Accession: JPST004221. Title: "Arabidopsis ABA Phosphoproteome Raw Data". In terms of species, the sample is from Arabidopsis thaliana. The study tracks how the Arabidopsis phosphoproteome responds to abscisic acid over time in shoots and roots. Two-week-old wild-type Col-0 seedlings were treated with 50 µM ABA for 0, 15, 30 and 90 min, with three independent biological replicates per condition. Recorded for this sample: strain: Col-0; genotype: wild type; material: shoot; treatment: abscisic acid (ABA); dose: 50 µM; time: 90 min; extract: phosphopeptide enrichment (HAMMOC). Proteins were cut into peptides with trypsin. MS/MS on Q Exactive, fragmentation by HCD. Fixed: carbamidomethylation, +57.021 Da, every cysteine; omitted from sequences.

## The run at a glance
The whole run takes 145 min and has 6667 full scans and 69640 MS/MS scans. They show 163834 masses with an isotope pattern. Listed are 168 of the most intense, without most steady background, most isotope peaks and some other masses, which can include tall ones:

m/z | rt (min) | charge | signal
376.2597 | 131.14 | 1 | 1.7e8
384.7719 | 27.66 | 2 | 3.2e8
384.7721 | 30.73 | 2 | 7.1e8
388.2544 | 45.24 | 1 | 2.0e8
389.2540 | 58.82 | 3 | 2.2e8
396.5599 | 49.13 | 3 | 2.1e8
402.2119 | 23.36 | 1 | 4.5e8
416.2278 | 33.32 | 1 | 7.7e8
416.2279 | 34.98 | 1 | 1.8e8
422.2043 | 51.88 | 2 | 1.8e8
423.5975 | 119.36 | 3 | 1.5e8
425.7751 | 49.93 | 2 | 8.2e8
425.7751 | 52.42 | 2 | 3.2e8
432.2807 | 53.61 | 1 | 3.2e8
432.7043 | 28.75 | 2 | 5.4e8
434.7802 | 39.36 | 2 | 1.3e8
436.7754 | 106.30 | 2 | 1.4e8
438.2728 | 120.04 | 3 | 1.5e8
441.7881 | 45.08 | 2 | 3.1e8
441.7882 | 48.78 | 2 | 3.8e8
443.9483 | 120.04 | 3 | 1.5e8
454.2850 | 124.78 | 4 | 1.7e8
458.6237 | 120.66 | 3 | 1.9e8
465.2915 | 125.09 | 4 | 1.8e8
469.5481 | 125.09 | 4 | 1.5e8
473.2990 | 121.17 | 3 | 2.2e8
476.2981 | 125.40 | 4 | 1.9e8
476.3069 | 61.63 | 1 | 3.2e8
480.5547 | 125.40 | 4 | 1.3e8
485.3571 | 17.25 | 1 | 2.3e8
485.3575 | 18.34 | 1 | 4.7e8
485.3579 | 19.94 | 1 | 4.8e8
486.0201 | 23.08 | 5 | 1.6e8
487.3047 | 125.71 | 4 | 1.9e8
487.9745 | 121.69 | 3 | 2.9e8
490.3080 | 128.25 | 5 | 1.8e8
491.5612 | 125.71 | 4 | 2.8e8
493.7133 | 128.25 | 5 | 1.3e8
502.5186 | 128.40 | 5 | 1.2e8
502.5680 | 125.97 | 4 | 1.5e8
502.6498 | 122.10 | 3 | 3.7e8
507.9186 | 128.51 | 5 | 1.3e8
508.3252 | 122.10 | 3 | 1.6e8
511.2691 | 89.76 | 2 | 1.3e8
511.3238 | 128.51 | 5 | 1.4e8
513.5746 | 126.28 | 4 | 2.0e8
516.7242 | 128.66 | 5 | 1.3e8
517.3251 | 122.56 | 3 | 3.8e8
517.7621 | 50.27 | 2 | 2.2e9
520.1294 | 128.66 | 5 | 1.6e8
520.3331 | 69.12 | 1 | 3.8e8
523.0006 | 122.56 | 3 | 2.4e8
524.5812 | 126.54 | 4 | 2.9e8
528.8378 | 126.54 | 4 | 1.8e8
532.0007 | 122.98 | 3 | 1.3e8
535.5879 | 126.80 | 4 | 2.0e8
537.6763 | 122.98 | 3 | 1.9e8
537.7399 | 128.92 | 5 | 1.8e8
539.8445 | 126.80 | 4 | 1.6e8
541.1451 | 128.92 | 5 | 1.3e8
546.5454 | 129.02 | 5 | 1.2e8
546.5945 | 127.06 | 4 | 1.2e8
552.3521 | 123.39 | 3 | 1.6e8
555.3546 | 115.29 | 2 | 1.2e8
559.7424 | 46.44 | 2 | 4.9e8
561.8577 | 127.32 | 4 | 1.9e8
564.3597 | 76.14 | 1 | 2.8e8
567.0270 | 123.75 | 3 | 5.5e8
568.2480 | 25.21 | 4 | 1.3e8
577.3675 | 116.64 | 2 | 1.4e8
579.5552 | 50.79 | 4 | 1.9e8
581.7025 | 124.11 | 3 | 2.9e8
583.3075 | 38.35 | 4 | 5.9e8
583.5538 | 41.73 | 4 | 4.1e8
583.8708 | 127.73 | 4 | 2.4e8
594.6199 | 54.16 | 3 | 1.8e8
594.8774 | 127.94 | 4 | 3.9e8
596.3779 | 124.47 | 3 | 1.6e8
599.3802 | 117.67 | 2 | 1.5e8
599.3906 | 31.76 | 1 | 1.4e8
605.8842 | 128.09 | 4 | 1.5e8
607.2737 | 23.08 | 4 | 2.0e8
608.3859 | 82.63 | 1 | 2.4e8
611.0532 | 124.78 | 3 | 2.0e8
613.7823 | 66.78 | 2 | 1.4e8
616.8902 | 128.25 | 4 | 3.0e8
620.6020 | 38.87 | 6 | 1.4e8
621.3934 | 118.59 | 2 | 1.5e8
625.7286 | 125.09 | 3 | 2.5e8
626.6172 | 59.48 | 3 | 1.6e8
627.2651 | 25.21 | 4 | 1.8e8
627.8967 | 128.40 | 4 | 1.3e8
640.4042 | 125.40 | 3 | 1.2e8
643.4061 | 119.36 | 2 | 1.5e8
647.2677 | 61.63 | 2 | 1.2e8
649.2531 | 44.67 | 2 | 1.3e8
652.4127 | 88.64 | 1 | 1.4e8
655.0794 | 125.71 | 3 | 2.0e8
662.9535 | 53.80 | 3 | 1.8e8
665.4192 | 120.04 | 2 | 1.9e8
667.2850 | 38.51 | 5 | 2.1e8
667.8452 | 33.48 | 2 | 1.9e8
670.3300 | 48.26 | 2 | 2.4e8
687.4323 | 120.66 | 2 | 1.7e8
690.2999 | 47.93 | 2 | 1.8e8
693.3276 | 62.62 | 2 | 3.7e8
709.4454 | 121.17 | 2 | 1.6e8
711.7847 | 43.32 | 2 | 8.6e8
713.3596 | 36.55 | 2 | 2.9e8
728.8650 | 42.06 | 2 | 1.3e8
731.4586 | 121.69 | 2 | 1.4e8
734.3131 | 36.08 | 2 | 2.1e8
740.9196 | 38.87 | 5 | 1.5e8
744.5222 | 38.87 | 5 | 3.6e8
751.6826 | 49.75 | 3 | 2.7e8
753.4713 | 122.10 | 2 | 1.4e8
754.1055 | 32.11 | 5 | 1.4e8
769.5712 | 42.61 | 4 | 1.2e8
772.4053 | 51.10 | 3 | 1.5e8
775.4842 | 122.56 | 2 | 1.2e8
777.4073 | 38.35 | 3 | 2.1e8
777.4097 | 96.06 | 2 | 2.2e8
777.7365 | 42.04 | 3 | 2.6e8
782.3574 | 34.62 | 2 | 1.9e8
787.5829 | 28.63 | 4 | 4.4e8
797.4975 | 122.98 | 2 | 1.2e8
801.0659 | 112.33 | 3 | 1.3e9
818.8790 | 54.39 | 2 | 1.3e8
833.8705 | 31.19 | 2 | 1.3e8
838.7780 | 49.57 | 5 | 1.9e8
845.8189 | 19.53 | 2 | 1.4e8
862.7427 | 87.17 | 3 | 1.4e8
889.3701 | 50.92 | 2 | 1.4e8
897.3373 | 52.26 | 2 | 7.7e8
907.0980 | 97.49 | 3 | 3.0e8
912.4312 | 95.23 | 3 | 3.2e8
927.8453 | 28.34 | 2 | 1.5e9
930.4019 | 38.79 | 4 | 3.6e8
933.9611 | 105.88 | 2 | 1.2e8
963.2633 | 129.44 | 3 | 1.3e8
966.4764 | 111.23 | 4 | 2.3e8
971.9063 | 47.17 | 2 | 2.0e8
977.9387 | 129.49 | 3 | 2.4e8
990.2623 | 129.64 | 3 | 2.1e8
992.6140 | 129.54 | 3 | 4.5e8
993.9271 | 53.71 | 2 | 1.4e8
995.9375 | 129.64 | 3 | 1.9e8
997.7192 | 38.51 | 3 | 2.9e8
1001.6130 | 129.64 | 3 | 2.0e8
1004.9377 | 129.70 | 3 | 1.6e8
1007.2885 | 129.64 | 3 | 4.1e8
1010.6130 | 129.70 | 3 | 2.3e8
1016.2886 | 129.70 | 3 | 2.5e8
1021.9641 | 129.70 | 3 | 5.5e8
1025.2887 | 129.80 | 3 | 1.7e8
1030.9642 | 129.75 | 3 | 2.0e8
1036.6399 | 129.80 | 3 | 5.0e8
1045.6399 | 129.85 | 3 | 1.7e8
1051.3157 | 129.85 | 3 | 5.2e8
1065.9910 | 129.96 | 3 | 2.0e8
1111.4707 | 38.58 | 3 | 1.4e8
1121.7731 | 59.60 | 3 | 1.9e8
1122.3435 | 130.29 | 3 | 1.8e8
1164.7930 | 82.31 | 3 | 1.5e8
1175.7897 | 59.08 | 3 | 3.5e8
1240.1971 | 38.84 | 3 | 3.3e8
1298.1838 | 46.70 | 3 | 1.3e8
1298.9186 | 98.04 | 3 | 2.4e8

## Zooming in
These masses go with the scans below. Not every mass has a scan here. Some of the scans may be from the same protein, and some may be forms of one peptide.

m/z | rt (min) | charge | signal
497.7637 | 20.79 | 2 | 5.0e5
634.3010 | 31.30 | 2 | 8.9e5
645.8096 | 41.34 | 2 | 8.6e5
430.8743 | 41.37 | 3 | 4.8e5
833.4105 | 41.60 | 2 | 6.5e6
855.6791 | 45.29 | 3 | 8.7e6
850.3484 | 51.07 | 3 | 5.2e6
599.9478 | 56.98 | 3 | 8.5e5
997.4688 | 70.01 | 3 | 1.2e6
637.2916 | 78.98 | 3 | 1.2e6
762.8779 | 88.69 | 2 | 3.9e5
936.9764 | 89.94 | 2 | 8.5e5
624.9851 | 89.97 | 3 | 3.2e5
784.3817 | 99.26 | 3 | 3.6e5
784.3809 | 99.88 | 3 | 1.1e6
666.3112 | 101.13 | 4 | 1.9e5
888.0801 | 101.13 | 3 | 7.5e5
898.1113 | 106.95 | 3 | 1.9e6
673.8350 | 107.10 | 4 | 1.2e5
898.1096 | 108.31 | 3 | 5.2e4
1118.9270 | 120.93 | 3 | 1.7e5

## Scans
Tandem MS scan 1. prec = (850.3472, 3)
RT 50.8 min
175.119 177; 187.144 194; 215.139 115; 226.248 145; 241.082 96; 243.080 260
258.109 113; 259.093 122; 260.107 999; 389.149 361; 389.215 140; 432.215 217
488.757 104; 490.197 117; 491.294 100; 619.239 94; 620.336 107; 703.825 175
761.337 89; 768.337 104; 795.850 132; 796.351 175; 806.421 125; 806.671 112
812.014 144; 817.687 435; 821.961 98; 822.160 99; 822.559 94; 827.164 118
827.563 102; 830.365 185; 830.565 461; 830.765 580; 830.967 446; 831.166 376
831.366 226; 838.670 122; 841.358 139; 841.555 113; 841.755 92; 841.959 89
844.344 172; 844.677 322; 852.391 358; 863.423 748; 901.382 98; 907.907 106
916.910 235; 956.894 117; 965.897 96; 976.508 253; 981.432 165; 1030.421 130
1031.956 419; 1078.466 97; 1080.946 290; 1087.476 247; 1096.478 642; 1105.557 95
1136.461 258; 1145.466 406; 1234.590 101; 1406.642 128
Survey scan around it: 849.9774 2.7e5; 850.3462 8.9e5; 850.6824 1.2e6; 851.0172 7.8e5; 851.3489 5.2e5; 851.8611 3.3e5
Annotated peaks: 260.107 (b2), 863.423 (y8), 1096.478 (y20-H3PO4^2), 817.687 (prec-H3PO4^3), 1031.956 (y19-H3PO4^2), 1145.466 (y20^2), 389.149 (b3), 852.391 (y16-H3PO4^2), 844.677 (prec-NH3^3), 1080.946 (y19^2), 243.080 (b2-NH3), 1136.461 (y20-H2O^2), 976.508 (y9), 916.910 (y17-H3PO4^2), 432.215 (y8^2), 175.119 (y1), 703.825 (y13^2), 796.351 (y15-H3PO4^2 iso1), 844.344 (prec-H2O^3), 981.432 (y18-H3PO4^2), 795.850 (y15-H3PO4^2), 1030.421 (y18^2), 1406.642 (y13), 259.093 (internal-EE), 956.894 (y17-H2O^2), 490.197 (b4), 258.109 (internal-QE), 806.671 (y21^3), 620.336 (y5), 488.757 (y9^2), 1234.590 (y11), 491.294 (y4), 901.382 (y16^2), 241.082 (internal-EE-H2O), 965.897 (y17^2), 1105.557 (y10), 619.239 (b5), 761.337 (y14^2)
Leading candidate: MQETEELS[+79.9663]DGDEEIGGEESTKR
Assignment confidence: firm, 99%

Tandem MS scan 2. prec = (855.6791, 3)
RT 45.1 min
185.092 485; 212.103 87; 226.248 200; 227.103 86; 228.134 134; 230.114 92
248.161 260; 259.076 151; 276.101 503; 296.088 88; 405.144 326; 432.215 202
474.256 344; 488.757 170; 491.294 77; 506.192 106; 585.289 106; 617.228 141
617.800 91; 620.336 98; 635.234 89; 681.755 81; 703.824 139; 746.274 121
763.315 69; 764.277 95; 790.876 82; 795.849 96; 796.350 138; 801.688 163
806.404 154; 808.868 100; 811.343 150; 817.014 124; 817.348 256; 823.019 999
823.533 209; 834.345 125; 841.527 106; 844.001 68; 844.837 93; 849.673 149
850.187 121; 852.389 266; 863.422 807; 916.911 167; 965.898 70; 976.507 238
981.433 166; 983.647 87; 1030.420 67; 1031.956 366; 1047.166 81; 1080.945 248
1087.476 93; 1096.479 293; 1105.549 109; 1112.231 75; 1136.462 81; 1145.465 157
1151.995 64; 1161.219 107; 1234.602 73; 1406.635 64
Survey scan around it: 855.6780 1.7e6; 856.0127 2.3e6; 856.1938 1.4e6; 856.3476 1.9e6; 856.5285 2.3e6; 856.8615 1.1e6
Compared with scan 1, the neutral mass is about 16.00 Da heavier. Shared peaks include scan 1's y10, y11, y13, y13^2, y17^2, y18^2, y19^2 and y20^2. Shifted by that mass: scan 1's b2 to 276.101, b3 to 405.144, b4 to 506.192, b5 to 635.234.
Annotated peaks: 823.019 (prec-H3PO4^3), 863.422 (y8), 276.101 (b2), 1031.956 (y19-H3PO4^2), 405.144 (b3), 1096.479 (y20-H3PO4^2), 852.389 (y16-H3PO4^2), 1080.945 (y19^2), 976.507 (y9), 432.215 (y8^2), 488.757 (y9^2), 916.911 (y17-H3PO4^2), 981.433 (y18-H3PO4^2), 1145.465 (y20^2), 806.404 (y7), 259.076 (b2-NH3), 849.673 (prec-H2O^3), 617.228 (b5-H2O), 703.824 (y13^2), 796.350 (y15-H3PO4^2 iso1), 228.134 (internal-IGG), 834.345 (prec-CH4SO^3), 1105.549 (y10), 506.192 (b4), 620.336 (y5), 795.849 (y15-H3PO4^2), 764.277 (b6), 844.837 (y15^2), 617.800 (y11^2), 635.234 (b5), 212.103 (b2-CH4SO), 1136.462 (y20-H2O^2), 491.294 (y4), 1234.602 (y11), 965.898 (y17^2), 1030.420 (y18^2), 1406.635 (y13)
Leading candidate: M[+15.9949]QETEELS[+79.9663]DGDEEIGGEESTKR
Assignment confidence: firm, 99%

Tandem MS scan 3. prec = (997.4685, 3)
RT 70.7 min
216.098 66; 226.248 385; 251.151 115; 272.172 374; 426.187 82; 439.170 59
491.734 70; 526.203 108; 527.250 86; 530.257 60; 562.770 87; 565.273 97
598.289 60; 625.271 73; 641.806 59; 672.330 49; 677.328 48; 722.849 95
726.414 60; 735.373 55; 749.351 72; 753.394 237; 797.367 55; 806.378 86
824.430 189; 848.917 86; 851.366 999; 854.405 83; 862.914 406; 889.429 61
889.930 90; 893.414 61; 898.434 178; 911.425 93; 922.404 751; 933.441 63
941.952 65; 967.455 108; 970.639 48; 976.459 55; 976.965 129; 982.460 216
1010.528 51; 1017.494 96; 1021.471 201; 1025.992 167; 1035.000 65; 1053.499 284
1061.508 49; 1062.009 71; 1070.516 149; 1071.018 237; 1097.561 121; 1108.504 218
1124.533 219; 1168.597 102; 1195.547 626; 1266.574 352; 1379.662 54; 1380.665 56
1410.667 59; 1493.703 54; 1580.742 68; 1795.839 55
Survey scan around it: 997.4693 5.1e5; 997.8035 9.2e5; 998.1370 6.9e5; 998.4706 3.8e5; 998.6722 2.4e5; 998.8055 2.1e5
Annotated peaks: 851.366 (y7), 922.404 (y8), 862.914 (b18^2), 272.172 (y2), 1266.574 (y12), 1053.499 (b11), 1071.018 (b23^2 iso1), 753.394 (y7-H3PO4), 1124.533 (b12), 1108.504 (y10), 982.460 (b10), 1021.471 (y9), 824.430 (y8-H3PO4), 898.434 (b19^2), 1025.992 (b22-H2O^2), 1070.516 (b23^2), 1097.561 (y11-H3PO4), 251.151 (b2), 526.203 (y4), 1168.597 (y12-H3PO4), 565.273 (b5), 911.425 (b9), 889.930 (b19-H2O^2 iso1), 562.770 (b12^2), 806.378 (b17^2), 527.250 (b11^2), 854.405 (b18-NH3^2), 426.187 (y7^2), 625.271 (y5), 749.351 (b16^2), 1062.009 (b23-NH3^2), 491.734 (b10^2), 1580.742 (y15), 216.098 (internal-SQ), 1035.000 (b22^2), 941.952 (b20^2), 933.441 (b20-NH3^2), 889.429 (b19-H2O^2), 893.414 (b9-H2O), 598.289 (b13^2), 641.806 (b14^2), 1410.667 (b15), 439.170 (y3), 1380.665 (y13 iso1), 797.367 (b17-H2O^2), 976.459 (b21-H2O^2), 1493.703 (y14), 1379.662 (y13), 1010.528 (y10-H3PO4), 1061.508 (b23-H2O^2)
Leading candidate: IHNAETSSAAAAASQSNLASSVAPEVSS[+79.9663]PR
Assignment confidence: firm, 98%

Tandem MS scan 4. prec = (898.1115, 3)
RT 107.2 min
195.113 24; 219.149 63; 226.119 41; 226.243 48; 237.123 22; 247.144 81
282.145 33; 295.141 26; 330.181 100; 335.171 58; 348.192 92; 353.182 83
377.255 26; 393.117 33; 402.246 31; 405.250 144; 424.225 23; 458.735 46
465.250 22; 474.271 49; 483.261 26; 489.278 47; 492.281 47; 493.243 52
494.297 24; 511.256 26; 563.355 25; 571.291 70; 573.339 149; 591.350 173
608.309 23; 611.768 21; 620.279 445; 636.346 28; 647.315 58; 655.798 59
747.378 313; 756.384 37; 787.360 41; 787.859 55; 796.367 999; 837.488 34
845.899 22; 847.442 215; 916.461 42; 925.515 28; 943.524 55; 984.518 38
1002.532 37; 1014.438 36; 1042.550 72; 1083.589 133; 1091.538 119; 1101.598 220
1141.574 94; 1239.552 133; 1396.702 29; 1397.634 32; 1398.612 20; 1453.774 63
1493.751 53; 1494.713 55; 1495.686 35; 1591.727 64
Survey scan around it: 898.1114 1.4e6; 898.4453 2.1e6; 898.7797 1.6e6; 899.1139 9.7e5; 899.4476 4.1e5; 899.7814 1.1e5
Annotated peaks: 796.367 (y15^2), 620.279 (y11^2), 747.378 (y15-H3PO4^2), 1101.598 (b10), 847.442 (y8), 591.350 (internal-PPPLSV), 405.250 (internal-PPPL), 1083.589 (b10-H2O), 1239.552 (y11), 1091.538 (y21^2), 330.181 (b3-H2O), 1141.574 (y11-H3PO4), 348.192 (b3), 353.182 (internal-PPSA), 247.144 (b2), 1042.550 (y21-H3PO4^2), 571.291 (y11-H3PO4^2), 1591.727 (y15), 219.149 (a2), 1453.774 (b14), 655.798 (y12^2), 787.859 (y15-NH3^2), 1493.751 (y15-H3PO4), 493.243 (b4-H2O), 492.281 (internal-PPPLS), 489.278 (y5), 458.735 (y9-H3PO4^2), 916.461 (y9-H3PO4), 787.360 (y15-H2O^2), 226.119 (internal-PQ), 984.518 (b9-H2O), 1002.532 (b9), 1014.438 (y9), 282.145 (internal-PPS), 393.117 (internal-PQS[+79.9663]), 402.246 (y4), 1396.702 (y14-H3PO4), 636.346 (y6), 511.256 (b4), 483.261 (a4), 494.297 (internal-PPLSV), 195.113 (internal-PP), 608.309 (b5), 424.225 (y8^2), 845.899 (y16^2), 611.768 (y11-NH3^2)
Leading candidate: FVTYPPPLSVPPSAPQS[+79.9663]PNFSGGLR
Assignment confidence: firm, 99%

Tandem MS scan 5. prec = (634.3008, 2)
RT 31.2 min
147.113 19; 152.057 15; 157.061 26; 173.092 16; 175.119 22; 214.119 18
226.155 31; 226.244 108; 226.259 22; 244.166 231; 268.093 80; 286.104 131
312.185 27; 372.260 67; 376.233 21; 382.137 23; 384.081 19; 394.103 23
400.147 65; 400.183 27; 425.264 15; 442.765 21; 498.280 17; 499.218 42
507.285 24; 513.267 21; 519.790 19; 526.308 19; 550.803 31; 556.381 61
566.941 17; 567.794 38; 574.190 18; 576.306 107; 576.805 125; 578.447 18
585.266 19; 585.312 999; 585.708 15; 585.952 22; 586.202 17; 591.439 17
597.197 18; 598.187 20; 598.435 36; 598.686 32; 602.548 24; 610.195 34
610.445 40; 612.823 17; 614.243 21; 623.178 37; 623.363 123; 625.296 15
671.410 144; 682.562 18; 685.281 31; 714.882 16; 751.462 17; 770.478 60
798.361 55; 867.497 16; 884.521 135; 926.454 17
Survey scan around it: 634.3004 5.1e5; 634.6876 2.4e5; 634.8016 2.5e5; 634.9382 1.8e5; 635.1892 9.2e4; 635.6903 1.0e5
Annotated peaks: 585.312 (prec-H3PO4^2), 244.166 (y2), 671.410 (y6), 884.521 (y8), 286.104 (b3-H3PO4), 372.260 (y3), 400.147 (b4-H3PO4), 556.381 (y5), 770.478 (y7), 798.361 (b8-H3PO4), 499.218 (b5-H3PO4), 550.803 (y10^2), 226.155 (y2-H2O), 685.281 (b7-H3PO4), 400.183 (internal-NVDA), 157.061 (b2-H3PO4), 507.285 (y9^2), 614.243 (b6-H3PO4), 442.765 (y8^2), 384.081 (b3), 147.113 (y1), 597.197 (b5), 214.119 (internal-NV), 926.454 (b9-H3PO4), 498.280 (y9-H2O^2), 867.497 (y8-NH3), 625.296 (prec-H2O^2)
Leading candidate: S[+79.9663]SENVDALKPK
Assignment confidence: good, 95%
Competing matches: SS[+79.9663]ENVDALKPK (speculative, 5%)
The site of the modification is ambiguous.

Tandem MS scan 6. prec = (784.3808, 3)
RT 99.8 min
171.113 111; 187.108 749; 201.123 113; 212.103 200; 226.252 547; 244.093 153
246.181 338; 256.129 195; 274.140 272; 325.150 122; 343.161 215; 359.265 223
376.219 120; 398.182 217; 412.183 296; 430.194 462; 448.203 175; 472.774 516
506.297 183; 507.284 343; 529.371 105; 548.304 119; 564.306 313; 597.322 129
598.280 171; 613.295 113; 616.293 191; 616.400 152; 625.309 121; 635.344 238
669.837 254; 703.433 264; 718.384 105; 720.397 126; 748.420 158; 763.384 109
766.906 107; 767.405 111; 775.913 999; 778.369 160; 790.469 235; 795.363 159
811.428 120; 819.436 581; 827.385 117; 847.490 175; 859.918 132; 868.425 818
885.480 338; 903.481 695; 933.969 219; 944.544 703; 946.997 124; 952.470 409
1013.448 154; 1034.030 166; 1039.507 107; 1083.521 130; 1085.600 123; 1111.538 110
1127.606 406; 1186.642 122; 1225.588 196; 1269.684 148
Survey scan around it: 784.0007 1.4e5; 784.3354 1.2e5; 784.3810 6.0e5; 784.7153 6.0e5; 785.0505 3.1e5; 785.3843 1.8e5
Annotated peaks: 868.425 (y16^2), 187.108 (b2), 944.544 (y10), 903.481 (y18-H3PO4^2), 819.436 (y16-H3PO4^2), 472.774 (y10^2), 430.194 (b5-H2O), 952.470 (y18^2), 1127.606 (y12-H3PO4), 507.284 (y11-H3PO4^2), 246.181 (y2), 564.306 (y12-H3PO4^2), 274.140 (b3), 703.433 (y7), 669.837 (y13^2), 790.469 (y8), 359.265 (y3), 398.182 (internal-PNW), 343.161 (b4-H2O), 212.103 (internal-PN), 1225.588 (y12), 256.129 (b3-H2O), 616.293 (b7), 847.490 (y9), 448.203 (b5), 598.280 (b7-H2O), 1034.030 (y21-H3PO4^2), 778.369 (prec-H2O^3), 616.400 (y6), 859.918 (y16-NH3^2), 946.997 (y19-H3PO4^2), 625.309 (internal-PNWLN), 827.385 (b9), 613.295 (y12^2), 171.113 (internal-GL), 1111.538 (y11), 1039.507 (y20^2), 529.371 (y5)
Leading candidate: SVSSSPAPNWLNS[+79.9663]PGSSSGLIVK
Assignment confidence: firm, 99%

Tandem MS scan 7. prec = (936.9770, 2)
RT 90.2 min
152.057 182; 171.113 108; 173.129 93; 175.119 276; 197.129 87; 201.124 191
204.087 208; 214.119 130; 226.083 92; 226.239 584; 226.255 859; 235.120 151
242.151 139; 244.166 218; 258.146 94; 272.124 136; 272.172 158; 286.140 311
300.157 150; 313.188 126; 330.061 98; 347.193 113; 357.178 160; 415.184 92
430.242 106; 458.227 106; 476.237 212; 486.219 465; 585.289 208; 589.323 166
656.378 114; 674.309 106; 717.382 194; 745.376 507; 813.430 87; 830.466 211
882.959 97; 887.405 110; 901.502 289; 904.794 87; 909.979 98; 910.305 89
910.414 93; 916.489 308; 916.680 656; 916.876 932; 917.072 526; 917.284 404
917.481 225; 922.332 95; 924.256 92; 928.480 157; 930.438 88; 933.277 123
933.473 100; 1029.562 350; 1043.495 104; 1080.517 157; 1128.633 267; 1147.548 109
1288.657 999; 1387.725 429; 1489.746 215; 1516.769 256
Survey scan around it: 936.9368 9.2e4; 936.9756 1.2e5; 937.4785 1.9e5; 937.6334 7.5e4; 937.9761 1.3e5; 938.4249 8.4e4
Annotated peaks: 1288.657 (y11), 486.219 (b5), 1387.725 (y12), 1029.562 (y9), 286.140 (b3), 901.502 (y8), 1128.633 (y10), 1516.769 (y13), 476.237 (y4), 830.466 (y7), 585.289 (b6), 717.382 (y6), 201.124 (y2-NH3), 589.323 (y5), 357.178 (b4), 300.157 (internal-VAE), 313.188 (internal-QAL), 347.193 (y3), 458.227 (y4-H2O), 1043.495 (b10), 258.146 (a3), 415.184 (internal-DVAE), 813.430 (y7-NH3)
Leading candidate: ADVAEVCVQALQLEEAK
Assignment confidence: firm, 99%

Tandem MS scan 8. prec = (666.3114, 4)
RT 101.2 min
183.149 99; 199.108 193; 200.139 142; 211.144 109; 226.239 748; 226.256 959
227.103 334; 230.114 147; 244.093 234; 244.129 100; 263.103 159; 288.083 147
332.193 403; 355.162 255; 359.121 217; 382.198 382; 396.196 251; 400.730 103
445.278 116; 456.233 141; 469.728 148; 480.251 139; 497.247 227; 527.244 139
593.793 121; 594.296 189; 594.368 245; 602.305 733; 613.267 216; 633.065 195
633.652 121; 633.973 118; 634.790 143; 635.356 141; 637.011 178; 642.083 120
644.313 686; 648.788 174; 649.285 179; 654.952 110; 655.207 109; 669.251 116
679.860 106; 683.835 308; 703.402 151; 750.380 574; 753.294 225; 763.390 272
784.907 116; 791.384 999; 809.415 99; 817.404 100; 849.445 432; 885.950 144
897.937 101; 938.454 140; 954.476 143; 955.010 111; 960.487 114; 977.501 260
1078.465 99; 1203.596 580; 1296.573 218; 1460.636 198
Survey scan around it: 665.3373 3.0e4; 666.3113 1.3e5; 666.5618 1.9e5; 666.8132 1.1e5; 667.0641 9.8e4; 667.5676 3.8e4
Annotated peaks: 791.384 (b7), 602.305 (y10^2), 644.313 (b6), 1203.596 (y10), 750.380 (y6), 849.445 (y7), 332.193 (y3), 227.103 (internal-PE), 683.835 (y11^2), 763.390 (a7), 977.501 (y8), 355.162 (internal-PEQ), 396.196 (b7^2), 244.093 (internal-DGA), 497.247 (b5), 1296.573 (b12), 359.121 (internal-DDGA), 613.267 (b11^2), 199.108 (internal-PE-CO), 649.285 (b12^2 iso1), 648.788 (b12^2), 263.103 (internal-FD), 469.728 (b8^2), 288.083 (internal-DDG), 635.356 (y5), 938.454 (b8), 480.251 (y8-H2O^2), 527.244 (b9^2), 593.793 (y10-NH3^2), 445.278 (y4), 960.487 (y8-NH3)
Leading candidate: GGRPEFFFDDGAYPEQVDW[+3.9949]IGQK
Assignment confidence: good, 90%

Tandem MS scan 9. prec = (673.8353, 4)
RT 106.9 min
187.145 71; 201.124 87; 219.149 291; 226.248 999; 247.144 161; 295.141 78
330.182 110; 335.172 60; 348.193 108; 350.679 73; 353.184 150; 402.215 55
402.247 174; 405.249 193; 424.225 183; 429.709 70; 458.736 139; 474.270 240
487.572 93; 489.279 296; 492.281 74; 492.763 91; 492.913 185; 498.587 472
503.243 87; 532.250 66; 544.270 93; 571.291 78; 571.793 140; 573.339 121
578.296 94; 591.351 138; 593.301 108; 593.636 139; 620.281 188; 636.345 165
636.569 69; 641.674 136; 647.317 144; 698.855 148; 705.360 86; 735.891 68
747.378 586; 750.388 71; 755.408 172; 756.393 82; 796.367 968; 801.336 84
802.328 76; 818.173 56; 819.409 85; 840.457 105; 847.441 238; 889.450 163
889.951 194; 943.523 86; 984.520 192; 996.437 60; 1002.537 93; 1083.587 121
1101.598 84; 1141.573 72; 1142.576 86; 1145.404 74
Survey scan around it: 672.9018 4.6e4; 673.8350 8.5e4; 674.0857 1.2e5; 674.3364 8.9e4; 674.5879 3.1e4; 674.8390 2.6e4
The same neutral mass as scan 4, in a different charge state and at about the same time. Recurring here: scan 4's b10, y4, y5, y6, y8, y8^2, y11^2 and y15^2.
Annotated peaks: 796.367 (y15^2), 747.378 (y15-H3PO4^2), 489.279 (y5), 219.149 (a2), 847.441 (y8), 405.249 (internal-PPPL), 984.520 (b9-H2O), 620.281 (y11^2), 424.225 (y8^2), 402.247 (y4), 636.345 (y6), 247.144 (b2), 353.184 (internal-PPSA), 698.855 (y14-H3PO4^2), 458.736 (y9-H3PO4^2), 591.351 (internal-PPPLSV), 1083.587 (b10-H2O), 330.182 (b3-H2O), 348.193 (b3), 578.296 (internal-PPSAPQ), 1002.537 (b9), 201.124 (internal-VT), 705.360 (b6), 1142.576 (y11-H3PO4 iso1), 1101.598 (b10), 571.291 (y11-H3PO4^2), 492.281 (internal-PPPLS), 1141.573 (y11-H3PO4), 750.388 (y7), 996.437 (y9-H2O)
Leading candidate: FVTYPPPLSVPPSAPQS[+79.9663]PNFSGGLR
Assignment confidence: firm, 99%

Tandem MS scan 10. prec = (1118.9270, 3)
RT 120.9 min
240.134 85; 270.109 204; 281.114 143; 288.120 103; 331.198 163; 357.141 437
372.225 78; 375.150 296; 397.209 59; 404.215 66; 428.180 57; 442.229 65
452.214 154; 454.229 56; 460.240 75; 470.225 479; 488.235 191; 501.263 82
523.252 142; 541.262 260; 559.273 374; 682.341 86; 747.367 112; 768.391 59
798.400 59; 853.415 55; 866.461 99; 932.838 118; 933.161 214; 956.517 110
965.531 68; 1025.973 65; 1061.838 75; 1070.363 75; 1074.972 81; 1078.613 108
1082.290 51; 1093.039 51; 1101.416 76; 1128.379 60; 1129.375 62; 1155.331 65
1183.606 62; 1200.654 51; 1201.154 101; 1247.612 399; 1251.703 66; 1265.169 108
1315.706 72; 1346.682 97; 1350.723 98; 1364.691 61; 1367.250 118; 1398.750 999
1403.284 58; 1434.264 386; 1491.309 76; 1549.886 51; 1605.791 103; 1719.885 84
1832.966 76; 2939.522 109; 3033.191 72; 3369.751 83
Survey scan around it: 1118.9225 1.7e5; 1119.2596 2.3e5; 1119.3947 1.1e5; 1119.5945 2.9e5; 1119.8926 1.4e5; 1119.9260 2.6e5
Annotated peaks: 1398.750 (y27^2), 470.225 (b5-H2O), 357.141 (b4-H2O), 1247.612 (y11), 1434.264 (y28^2), 559.273 (b6), 375.150 (b4), 541.262 (b6-H2O), 270.109 (b3-H2O), 488.235 (b5), 331.198 (y3), 747.367 (y7), 1265.169 (y24^2), 288.120 (b3), 1605.791 (y15), 1201.154 (y23^2 iso1), 1346.682 (y12), 240.134 (internal-APA), 460.240 (a5), 1183.606 (y11-CH4SO), 397.209 (internal-PAVE), 454.229 (internal-PAVEG), 1200.654 (y23^2)
Leading candidate: DTASIAPAVEGIDALVILTSAVPQM[+15.9949]KPGFDPSK
Assignment confidence: good, 90%

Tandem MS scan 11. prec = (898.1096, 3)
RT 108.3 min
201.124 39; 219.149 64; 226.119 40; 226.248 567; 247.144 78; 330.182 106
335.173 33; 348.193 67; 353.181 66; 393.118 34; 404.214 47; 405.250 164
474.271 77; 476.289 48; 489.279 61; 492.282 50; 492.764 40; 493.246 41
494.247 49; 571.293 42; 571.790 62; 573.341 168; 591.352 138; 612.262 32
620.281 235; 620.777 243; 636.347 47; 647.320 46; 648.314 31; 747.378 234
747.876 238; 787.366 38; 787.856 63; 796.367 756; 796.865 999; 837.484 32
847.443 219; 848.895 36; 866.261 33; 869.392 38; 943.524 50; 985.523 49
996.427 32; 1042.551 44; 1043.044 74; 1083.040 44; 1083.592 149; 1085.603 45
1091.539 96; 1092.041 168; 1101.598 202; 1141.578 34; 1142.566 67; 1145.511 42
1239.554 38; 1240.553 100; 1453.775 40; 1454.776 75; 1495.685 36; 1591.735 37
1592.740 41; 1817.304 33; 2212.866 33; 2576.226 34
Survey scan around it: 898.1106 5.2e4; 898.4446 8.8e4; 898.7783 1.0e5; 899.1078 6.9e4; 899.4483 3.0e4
The same neutral mass as scan 9, in a different charge state. Shared peaks include that scan's b2, b3, b10, y5, y6, y8, y11^2 and y15^2.
Annotated peaks: 796.865 (y15^2 iso1), 796.367 (y15^2), 620.777 (y11^2 iso1), 747.876 (y15-H3PO4^2 iso1), 620.281 (y11^2), 747.378 (y15-H3PO4^2), 847.443 (y8), 1101.598 (b10), 1092.041 (y21^2 iso1), 405.250 (internal-PPPL), 1083.592 (b10-H2O), 591.352 (internal-PPPLSV), 330.182 (b3-H2O), 1091.539 (y21^2), 247.144 (b2), 1043.044 (y21-H3PO4^2 iso1), 348.193 (b3), 353.181 (internal-PPSA), 219.149 (a2), 787.856 (y15-NH3^2), 489.279 (y5), 492.282 (internal-PPPLS), 636.347 (y6), 1042.551 (y21-H3PO4^2), 571.293 (y11-H3PO4^2), 1592.740 (y15 iso1), 493.246 (b4-H2O), 1453.775 (b14), 787.366 (y15-H2O^2), 1239.554 (y11), 1591.735 (y15), 1141.578 (y11-H3PO4), 393.118 (internal-PQS[+79.9663]), 996.427 (y9-H2O)
Leading candidate: FVTYPPPLSVPPSAPQS[+79.9663]PNFSGGLR
Assignment confidence: good, 90%

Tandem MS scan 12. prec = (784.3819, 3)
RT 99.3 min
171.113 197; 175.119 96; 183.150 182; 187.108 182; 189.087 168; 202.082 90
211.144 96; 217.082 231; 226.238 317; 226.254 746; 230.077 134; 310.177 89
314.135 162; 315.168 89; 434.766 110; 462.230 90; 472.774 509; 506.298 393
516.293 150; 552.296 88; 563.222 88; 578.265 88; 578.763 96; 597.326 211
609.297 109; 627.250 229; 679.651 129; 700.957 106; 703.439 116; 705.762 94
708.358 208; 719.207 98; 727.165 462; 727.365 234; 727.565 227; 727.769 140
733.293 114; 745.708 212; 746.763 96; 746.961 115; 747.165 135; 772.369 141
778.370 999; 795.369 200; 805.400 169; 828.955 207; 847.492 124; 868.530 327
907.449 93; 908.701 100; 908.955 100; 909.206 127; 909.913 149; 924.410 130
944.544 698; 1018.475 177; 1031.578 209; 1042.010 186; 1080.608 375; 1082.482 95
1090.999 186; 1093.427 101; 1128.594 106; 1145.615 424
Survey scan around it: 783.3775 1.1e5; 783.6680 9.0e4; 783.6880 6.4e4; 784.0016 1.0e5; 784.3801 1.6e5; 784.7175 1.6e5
The same precursor as scan 6. A modification may sit on another residue here, which would move the fragments between the two sites. Shared peaks include scan 6's b2, y7, y9, y10 and y10^2.
Annotated peaks: 944.544 (y10), 472.774 (y10^2), 1145.615 (y12), 1031.578 (y11), 187.108 (b2), 516.293 (y11^2), 847.492 (y9), 703.439 (y7), 1128.594 (y12-NH3), 1093.427 (b10), 315.168 (internal-LNS)
Leading candidate: SVSSS[+79.9663]PAPNWLNSPGSSSGLIVK
Assignment confidence: tentative, 60%
Competing matches: SVSS[+79.9663]SPAPNWLNSPGSSSGLIVK (speculative, 15%); SVS[+79.9663]SSPAPNWLNSPGSSSGLIVK (speculative, 10%)
The site of the modification is ambiguous.

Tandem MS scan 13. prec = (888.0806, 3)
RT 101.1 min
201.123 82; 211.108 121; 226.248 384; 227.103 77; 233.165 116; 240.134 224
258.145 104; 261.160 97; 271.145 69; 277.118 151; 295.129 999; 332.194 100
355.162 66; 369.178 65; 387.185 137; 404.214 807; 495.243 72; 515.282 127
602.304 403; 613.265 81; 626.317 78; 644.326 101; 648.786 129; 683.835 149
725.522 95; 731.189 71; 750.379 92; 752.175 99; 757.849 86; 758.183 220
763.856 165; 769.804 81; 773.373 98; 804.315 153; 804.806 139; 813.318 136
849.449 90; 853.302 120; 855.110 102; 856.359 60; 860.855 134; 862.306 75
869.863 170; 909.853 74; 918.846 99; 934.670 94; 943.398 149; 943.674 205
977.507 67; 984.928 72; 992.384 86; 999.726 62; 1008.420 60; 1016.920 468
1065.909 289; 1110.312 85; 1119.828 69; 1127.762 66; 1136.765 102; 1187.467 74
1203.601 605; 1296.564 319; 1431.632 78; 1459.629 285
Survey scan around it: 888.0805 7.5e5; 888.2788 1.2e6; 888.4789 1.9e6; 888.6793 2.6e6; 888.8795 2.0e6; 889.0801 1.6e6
Annotated peaks: 1203.601 (y10), 602.304 (y10^2), 1296.564 (b12), 1459.629 (b13), 683.835 (y11^2), 648.786 (b12^2), 258.145 (y2-NH3), 332.194 (y3), 773.373 (b7-H2O), 750.379 (y6), 849.449 (y7), 613.265 (b11^2), 1431.632 (a13), 977.507 (y8), 355.162 (internal-PEQ)
Leading candidate: GGRPEFFFDDGAYPEQVDW[+3.9949]IGQK
Assignment confidence: tentative, 40%

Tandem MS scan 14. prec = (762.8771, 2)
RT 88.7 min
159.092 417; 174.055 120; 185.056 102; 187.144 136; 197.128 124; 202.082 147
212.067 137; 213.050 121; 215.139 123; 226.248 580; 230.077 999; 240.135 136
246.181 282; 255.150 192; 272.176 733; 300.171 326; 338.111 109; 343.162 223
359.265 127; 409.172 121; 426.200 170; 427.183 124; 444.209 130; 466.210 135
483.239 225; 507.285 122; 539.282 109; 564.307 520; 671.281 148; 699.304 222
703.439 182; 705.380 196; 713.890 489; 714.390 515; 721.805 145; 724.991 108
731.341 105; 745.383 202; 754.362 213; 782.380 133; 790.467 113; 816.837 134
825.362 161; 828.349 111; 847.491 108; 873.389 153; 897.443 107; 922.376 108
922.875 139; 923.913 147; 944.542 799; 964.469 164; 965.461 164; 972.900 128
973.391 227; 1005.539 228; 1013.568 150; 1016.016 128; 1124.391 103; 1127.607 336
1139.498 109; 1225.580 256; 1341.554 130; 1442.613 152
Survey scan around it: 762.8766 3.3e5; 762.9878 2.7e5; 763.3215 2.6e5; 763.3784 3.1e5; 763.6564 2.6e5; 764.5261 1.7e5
Against scan 6, the neutral mass is about 826.38 Da lighter. Recurring here: scan 6's y2, y3, y7, y8, y9, y10 and y12.
Annotated peaks: 944.542 (y10), 272.176 (a2), 564.307 (y12-H3PO4^2), 714.390 (prec-H3PO4^2 iso1), 713.890 (prec-H3PO4^2), 159.092 (imm. W), 1127.607 (y12-H3PO4), 300.171 (b2), 246.181 (y2), 1225.580 (y12), 483.239 (b4-H3PO4), 754.362 (prec-NH3^2), 703.439 (y7), 1013.568 (y11-H3PO4), 359.265 (y3), 507.285 (y11-H3PO4^2), 790.467 (y8), 847.491 (y9)
Leading candidate: WLNS[+79.9663]PGSSSGLIVK
Assignment confidence: firm, 99%

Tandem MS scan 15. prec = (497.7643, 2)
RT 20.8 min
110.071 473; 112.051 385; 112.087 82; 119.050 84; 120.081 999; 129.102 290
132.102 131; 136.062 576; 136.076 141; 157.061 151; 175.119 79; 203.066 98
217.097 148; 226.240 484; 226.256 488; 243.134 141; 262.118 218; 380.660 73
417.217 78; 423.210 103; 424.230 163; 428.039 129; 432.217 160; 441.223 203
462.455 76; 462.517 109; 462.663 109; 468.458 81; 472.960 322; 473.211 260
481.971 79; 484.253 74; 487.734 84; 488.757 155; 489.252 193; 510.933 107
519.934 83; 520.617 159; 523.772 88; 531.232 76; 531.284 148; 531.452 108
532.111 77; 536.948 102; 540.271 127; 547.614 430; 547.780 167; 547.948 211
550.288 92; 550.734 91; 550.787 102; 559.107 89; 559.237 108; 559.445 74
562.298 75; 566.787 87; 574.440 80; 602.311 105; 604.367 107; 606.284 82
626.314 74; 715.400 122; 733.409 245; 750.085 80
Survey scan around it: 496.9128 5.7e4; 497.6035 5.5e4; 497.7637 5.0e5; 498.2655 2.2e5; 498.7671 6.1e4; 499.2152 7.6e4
Annotated peaks: -
Leading candidate: unidentified

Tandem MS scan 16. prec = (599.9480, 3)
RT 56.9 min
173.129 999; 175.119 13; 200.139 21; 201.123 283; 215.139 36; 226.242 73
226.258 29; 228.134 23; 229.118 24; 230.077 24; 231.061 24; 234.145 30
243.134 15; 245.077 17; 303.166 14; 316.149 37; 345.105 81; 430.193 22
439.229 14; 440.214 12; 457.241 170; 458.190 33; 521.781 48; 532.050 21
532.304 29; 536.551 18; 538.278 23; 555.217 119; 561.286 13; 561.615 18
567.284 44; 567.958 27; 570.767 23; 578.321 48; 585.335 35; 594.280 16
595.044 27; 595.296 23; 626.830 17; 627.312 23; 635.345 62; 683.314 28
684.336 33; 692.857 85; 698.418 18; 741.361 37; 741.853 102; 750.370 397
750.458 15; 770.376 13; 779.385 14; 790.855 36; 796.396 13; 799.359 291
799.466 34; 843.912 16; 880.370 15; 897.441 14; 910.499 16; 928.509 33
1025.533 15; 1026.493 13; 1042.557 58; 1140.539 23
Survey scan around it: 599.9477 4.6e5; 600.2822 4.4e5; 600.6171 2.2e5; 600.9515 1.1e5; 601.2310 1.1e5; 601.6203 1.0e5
Annotated peaks: 173.129 (a2), 750.370 (y14-H3PO4^2), 799.359 (y14^2), 201.123 (b2), 457.241 (y5-H3PO4), 555.217 (y5), 741.853 (y13^2), 692.857 (y13-H3PO4^2), 345.105 (internal-DDN), 635.345 (y12-H3PO4^2), 1042.557 (y10-H3PO4), 578.321 (y11-H3PO4^2), 521.781 (y10-H3PO4^2), 567.284 (prec-H3PO4^3), 316.149 (b3), 790.855 (y14-NH3^2), 215.139 (internal-TL), 585.335 (y6-H3PO4), 799.466 (y8-H3PO4), 458.190 (internal-LDDN), 684.336 (y12^2), 928.509 (y9-H3PO4), 234.145 (y2), 683.314 (y6), 229.118 (internal-LD), 231.061 (internal-DD), 230.077 (internal-DN), 228.134 (internal-NL), 1140.539 (y10), 570.767 (y10^2), 627.312 (y11^2), 200.139 (internal-NL-CO), 698.418 (y7-H3PO4), 594.280 (prec-NH3^3), 303.166 (y3-H3PO4), 897.441 (y8), 1026.493 (y9), 796.396 (y7), 440.214 (y8-H2O^2)
Leading candidate: SLDDNLNETLKPGS[+79.9663]SK
Assignment confidence: good, 85%
Competing matches: SLDDNLNETLKPGSS[+79.9663]K (speculative, 15%)
The site of the modification is ambiguous.

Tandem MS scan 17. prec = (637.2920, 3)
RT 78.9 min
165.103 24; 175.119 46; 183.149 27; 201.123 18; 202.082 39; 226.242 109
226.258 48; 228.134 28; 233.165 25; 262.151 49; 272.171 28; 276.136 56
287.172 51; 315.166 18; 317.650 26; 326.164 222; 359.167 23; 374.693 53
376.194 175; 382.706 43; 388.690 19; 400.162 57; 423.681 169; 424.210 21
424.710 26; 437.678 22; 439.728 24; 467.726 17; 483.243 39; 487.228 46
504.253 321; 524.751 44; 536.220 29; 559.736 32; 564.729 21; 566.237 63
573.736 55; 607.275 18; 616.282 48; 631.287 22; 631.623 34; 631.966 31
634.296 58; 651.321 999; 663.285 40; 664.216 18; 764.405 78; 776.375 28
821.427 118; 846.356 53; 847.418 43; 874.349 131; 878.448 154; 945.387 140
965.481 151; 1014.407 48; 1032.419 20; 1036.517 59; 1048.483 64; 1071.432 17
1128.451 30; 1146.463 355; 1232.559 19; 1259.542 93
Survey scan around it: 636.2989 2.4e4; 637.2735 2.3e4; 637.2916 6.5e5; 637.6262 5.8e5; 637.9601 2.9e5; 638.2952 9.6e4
Annotated peaks: 651.321 (y5), 1146.463 (b11), 504.253 (y4), 326.164 (y5^2), 376.194 (y3), 878.448 (y8), 965.481 (y9), 945.387 (b8), 874.349 (b7), 821.427 (y7), 1259.542 (b12), 764.405 (y6), 1048.483 (b11-H3PO4), 566.237 (b5-H3PO4), 1036.517 (y10), 634.296 (y5-NH3), 400.162 (b3), 276.136 (internal-FQ), 573.736 (b11^2), 846.356 (a7), 262.151 (y2), 1014.407 (b9-H2O), 487.228 (y4-NH3), 175.119 (y1), 524.751 (b11-H3PO4^2), 382.706 (y6^2), 847.418 (b8-H3PO4), 663.285 (b6-H3PO4), 202.082 (internal-NS), 483.243 (y9^2), 631.623 (prec-H2O^3 iso1), 1128.451 (b11-H2O), 536.220 (b10-H2O^2), 228.134 (internal-GGI), 776.375 (b7-H3PO4), 317.650 (y5-NH3^2), 439.728 (y8^2), 359.167 (y3-NH3), 437.678 (b7^2), 631.287 (prec-H2O^3), 564.729 (b11-H2O^2), 424.210 (b8-H3PO4^2), 1032.419 (b9), 388.690 (b7-H3PO4^2), 315.166 (internal-SGGI), 664.216 (b5), 1071.432 (b10-H2O), 467.726 (b9-H3PO4^2)
Leading candidate: FDHPS[+79.9663]PLASGGIFQNSR
Assignment confidence: firm, 99%

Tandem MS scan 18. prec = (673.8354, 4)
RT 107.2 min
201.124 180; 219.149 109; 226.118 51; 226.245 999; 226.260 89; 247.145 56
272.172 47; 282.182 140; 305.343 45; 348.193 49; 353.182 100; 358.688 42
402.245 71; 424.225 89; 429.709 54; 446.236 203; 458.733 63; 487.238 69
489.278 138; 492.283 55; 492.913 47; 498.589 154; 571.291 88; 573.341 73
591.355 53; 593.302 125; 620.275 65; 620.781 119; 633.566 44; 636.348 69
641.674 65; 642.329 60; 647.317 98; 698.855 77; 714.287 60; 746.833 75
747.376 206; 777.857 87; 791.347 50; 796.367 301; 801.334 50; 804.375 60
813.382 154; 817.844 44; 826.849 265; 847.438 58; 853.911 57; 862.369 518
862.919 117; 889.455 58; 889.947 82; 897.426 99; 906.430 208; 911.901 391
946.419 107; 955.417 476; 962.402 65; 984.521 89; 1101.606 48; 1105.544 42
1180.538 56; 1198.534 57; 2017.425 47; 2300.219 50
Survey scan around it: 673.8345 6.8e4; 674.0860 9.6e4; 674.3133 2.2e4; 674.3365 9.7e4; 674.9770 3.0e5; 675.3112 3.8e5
Same neutral mass as scan 4, in a different charge state and at about the same time. Recurring here: scan 4's b10, y4, y5, y6, y8, y8^2, y11^2 and y15^2.
Annotated peaks: 796.367 (y15^2), 747.376 (y15-H3PO4^2), 489.278 (y5), 219.149 (a2), 353.182 (internal-PPSA), 424.225 (y8^2), 984.521 (b9-H2O), 571.291 (y11-H3PO4^2), 698.855 (y14-H3PO4^2), 402.245 (y4), 636.348 (y6), 620.275 (y11^2), 458.733 (y9-H3PO4^2), 847.438 (y8), 247.145 (b2), 492.283 (internal-PPPLS), 591.355 (internal-PPPLSV), 348.193 (b3), 1101.606 (b10)
Leading candidate: FVTYPPPLSVPPSAPQS[+79.9663]PNFSGGLR
Assignment confidence: good, 90%

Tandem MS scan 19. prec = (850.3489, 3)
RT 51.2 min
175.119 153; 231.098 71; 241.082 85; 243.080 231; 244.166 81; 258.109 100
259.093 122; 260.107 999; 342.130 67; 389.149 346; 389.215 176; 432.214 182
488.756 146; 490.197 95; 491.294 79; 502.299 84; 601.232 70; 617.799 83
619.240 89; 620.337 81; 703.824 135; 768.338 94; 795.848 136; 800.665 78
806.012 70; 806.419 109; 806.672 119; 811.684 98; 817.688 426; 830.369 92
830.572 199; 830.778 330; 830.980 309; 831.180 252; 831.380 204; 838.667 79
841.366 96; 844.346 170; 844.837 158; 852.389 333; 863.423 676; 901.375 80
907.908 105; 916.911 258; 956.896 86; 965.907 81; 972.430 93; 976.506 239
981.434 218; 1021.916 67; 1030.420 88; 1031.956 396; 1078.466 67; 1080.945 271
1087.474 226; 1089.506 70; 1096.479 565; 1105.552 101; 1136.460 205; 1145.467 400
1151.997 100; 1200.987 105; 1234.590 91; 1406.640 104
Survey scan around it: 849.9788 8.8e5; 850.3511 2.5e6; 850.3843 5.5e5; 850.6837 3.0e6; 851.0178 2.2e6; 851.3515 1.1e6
Same precursor as scan 1 and at about the same time. The peaks in common include that scan's y13, y13^2, y16^2, y17^2, y18^2, y19^2, y20^2 and y21^3.
Annotated peaks: 260.107 (b2), 863.423 (y8), 1096.479 (y20-H3PO4^2), 817.688 (prec-H3PO4^3), 1145.467 (y20^2), 1031.956 (y19-H3PO4^2), 389.149 (b3), 852.389 (y16-H3PO4^2), 1080.945 (y19^2), 916.911 (y17-H3PO4^2), 976.506 (y9), 243.080 (b2-NH3), 981.434 (y18-H3PO4^2), 1136.460 (y20-H2O^2), 432.214 (y8^2), 844.346 (prec-H2O^3), 844.837 (y15^2), 175.119 (y1), 488.756 (y9^2), 795.848 (y15-H3PO4^2), 703.824 (y13^2), 259.093 (internal-EE), 806.672 (y21^3), 1200.987 (y21-NH3^2), 1406.640 (y13), 1105.552 (y10), 258.109 (internal-QE), 490.197 (b4), 1234.590 (y11), 619.240 (b5), 1030.420 (y18^2), 956.896 (y17-H2O^2), 241.082 (internal-EE-H2O), 617.799 (y11^2), 620.337 (y5), 965.907 (y17^2), 901.375 (y16^2), 491.294 (y4), 231.098 (internal-ET), 601.232 (b5-H2O), 1021.916 (y18-NH3^2)
Leading candidate: MQETEELS[+79.9663]DGDEEIGGEESTKR
Assignment confidence: firm, 99%

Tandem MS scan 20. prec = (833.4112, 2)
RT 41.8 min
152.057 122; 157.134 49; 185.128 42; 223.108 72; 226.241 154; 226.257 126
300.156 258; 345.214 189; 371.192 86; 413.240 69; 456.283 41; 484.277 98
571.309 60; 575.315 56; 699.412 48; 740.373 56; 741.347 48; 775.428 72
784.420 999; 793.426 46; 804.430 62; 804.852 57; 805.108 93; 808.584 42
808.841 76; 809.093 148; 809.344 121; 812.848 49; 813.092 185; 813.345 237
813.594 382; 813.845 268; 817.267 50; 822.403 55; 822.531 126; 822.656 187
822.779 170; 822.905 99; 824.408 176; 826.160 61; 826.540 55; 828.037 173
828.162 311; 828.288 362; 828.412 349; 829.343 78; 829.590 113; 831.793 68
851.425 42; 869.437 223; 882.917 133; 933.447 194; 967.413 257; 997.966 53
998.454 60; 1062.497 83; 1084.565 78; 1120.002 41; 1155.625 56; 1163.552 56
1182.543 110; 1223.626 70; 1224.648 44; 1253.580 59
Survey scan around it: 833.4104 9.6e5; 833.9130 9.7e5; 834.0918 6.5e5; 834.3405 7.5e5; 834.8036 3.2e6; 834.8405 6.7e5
Annotated peaks: 784.420 (prec-H3PO4^2), 300.156 (b3), 967.413 (y9), 869.437 (y9-H3PO4), 345.214 (y3), 824.408 (prec-H2O^2), 1182.543 (y11), 484.277 (b5), 1084.565 (y11-H3PO4), 1223.626 (b13-H3PO4), 413.240 (b4), 571.309 (b6), 1253.580 (y12), 157.134 (a2), 741.347 (y14^2), 185.128 (b2), 456.283 (a5)
Leading candidate: ALDLASKPEGTGT[+79.9663]PTK
Assignment confidence: fair, 70%
Competing matches: ALDLASKPEGT[+79.9663]GTPTK (speculative, 20%)
The site of the modification is ambiguous.

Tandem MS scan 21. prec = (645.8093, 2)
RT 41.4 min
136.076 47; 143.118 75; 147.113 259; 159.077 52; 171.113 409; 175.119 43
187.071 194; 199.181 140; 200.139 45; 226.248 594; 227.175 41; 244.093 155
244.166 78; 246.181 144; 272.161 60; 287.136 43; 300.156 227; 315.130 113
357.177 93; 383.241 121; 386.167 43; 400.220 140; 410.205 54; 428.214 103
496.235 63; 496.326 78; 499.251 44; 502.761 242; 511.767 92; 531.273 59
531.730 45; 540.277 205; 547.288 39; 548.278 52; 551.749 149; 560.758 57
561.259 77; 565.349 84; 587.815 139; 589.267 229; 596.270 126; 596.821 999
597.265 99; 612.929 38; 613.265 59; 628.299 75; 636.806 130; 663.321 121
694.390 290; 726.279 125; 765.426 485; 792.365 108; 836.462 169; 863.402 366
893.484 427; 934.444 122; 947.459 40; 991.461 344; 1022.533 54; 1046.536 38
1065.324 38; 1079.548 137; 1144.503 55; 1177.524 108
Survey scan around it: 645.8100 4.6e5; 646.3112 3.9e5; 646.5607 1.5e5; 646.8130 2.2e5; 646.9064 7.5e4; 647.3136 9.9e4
Annotated peaks: 596.821 (prec-H3PO4^2), 765.426 (y7-H3PO4), 893.484 (y9-H3PO4), 171.113 (b2), 863.402 (y7), 991.461 (y9), 694.390 (y6-H3PO4), 147.113 (y1), 589.267 (y11^2), 300.156 (b3), 540.277 (y11-H3PO4^2), 187.071 (internal-GE), 836.462 (y8-H3PO4), 244.093 (internal-GEG), 551.749 (y10-H2O^2), 246.181 (y2), 400.220 (a5), 1079.548 (y11-H3PO4), 636.806 (prec-H2O^2), 934.444 (y8), 383.241 (y3), 663.321 (y5), 315.130 (internal-GEGA), 1177.524 (y11), 792.365 (y6), 428.214 (b5), 357.177 (b4), 511.767 (y10-H3PO4^2), 565.349 (y5-H3PO4), 496.326 (y4), 561.259 (y10^2 iso1), 628.299 (b7), 143.118 (a2), 496.235 (y9^2), 272.161 (a3), 560.758 (y10^2), 1144.503 (b11), 1022.533 (y10-H3PO4), 410.205 (b5-H2O), 159.077 (internal-GE-CO), 499.251 (b6), 947.459 (b10-H3PO4), 1046.536 (b11-H3PO4)
Leading candidate: LGEGAAES[+79.9663]LHVK
Assignment confidence: firm, 99%

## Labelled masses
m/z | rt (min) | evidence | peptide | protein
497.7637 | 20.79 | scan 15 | not assigned | -
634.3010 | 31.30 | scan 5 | S[+79.9663]SENVDALKPK (site uncertain) | Calmodulin-binding domain-containing protein (A0A654G6U6)
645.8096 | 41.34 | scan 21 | LGEGAAES[+79.9663]LHVK | FBA6
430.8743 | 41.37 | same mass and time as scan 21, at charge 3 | LGEGAAES[+79.9663]LHVK | FBA6
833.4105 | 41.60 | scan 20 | ALDLASKPEGTGT[+79.9663]PTK (site uncertain) | At2g37660
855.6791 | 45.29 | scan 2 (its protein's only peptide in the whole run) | M[+15.9949]QETEELS[+79.9663]DGDEEIGGEESTKR | hypothetical protein (A0A7G2E4G7) (rests on one peptide)
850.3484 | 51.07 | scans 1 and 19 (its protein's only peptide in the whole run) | MQETEELS[+79.9663]DGDEEIGGEESTKR | hypothetical protein (A0A7G2E4G7) (rests on one peptide)
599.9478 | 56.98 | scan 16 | SLDDNLNETLKPGS[+79.9663]SK (site uncertain) | Calmodulin-binding domain-containing protein (A0A654G6U6)
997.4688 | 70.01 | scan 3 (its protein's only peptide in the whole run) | IHNAETSSAAAAASQSNLASSVAPEVSS[+79.9663]PR | PEX22 (rests on one peptide)
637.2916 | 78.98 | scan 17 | FDHPS[+79.9663]PLASGGIFQNSR | At4g26480
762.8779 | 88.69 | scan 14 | WLNS[+79.9663]PGSSSGLIVK | At4g26480
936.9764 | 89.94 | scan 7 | ADVAEVCVQALQLEEAK | At2g37660
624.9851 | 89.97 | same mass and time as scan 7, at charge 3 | ADVAEVCVQALQLEEAK | At2g37660
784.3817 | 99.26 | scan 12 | SVSSS[+79.9663]PAPNWLNSPGSSSGLIVK (site uncertain) | At4g26480
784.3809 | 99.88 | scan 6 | SVSSSPAPNWLNS[+79.9663]PGSSSGLIVK | At4g26480
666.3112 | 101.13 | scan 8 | GGRPEFFFDDGAYPEQVDW[+3.9949]IGQK | At2g37660
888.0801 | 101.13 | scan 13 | GGRPEFFFDDGAYPEQVDW[+3.9949]IGQK (only a guess) | At2g37660, if the peptide is right
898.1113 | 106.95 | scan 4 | FVTYPPPLSVPPSAPQS[+79.9663]PNFSGGLR | At4g26480
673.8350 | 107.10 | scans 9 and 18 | FVTYPPPLSVPPSAPQS[+79.9663]PNFSGGLR | At4g26480
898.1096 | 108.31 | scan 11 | FVTYPPPLSVPPSAPQS[+79.9663]PNFSGGLR | At4g26480
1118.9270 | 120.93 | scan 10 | DTASIAPAVEGIDALVILTSAVPQM[+15.9949]KPGFDPSK | At2g37660

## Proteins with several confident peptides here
- Scans 4, 6, 9, 11, 12, 14, 17 and 18: 4 peptides of KH domain-containing protein At4g26480 (At4g26480, Q0WLR1). These scans cover residues 25-49, 106-122 and 137-159 of its 308 residues.
- Scans 5 and 16: 2 peptides of Calmodulin-binding domain-containing protein (At5g39380, A0A654G6U6). These scans cover residues 81-96 and 172-182 of its 507 residues.
- Scans 7, 8, 10 and 20: 4 peptides of Uncharacterized protein At2g37660, chloroplastic (At2g37660, O80934). These scans cover residues 131-186, 278-294 and 297-312 of its 325 residues. Scan 13 may belong here too.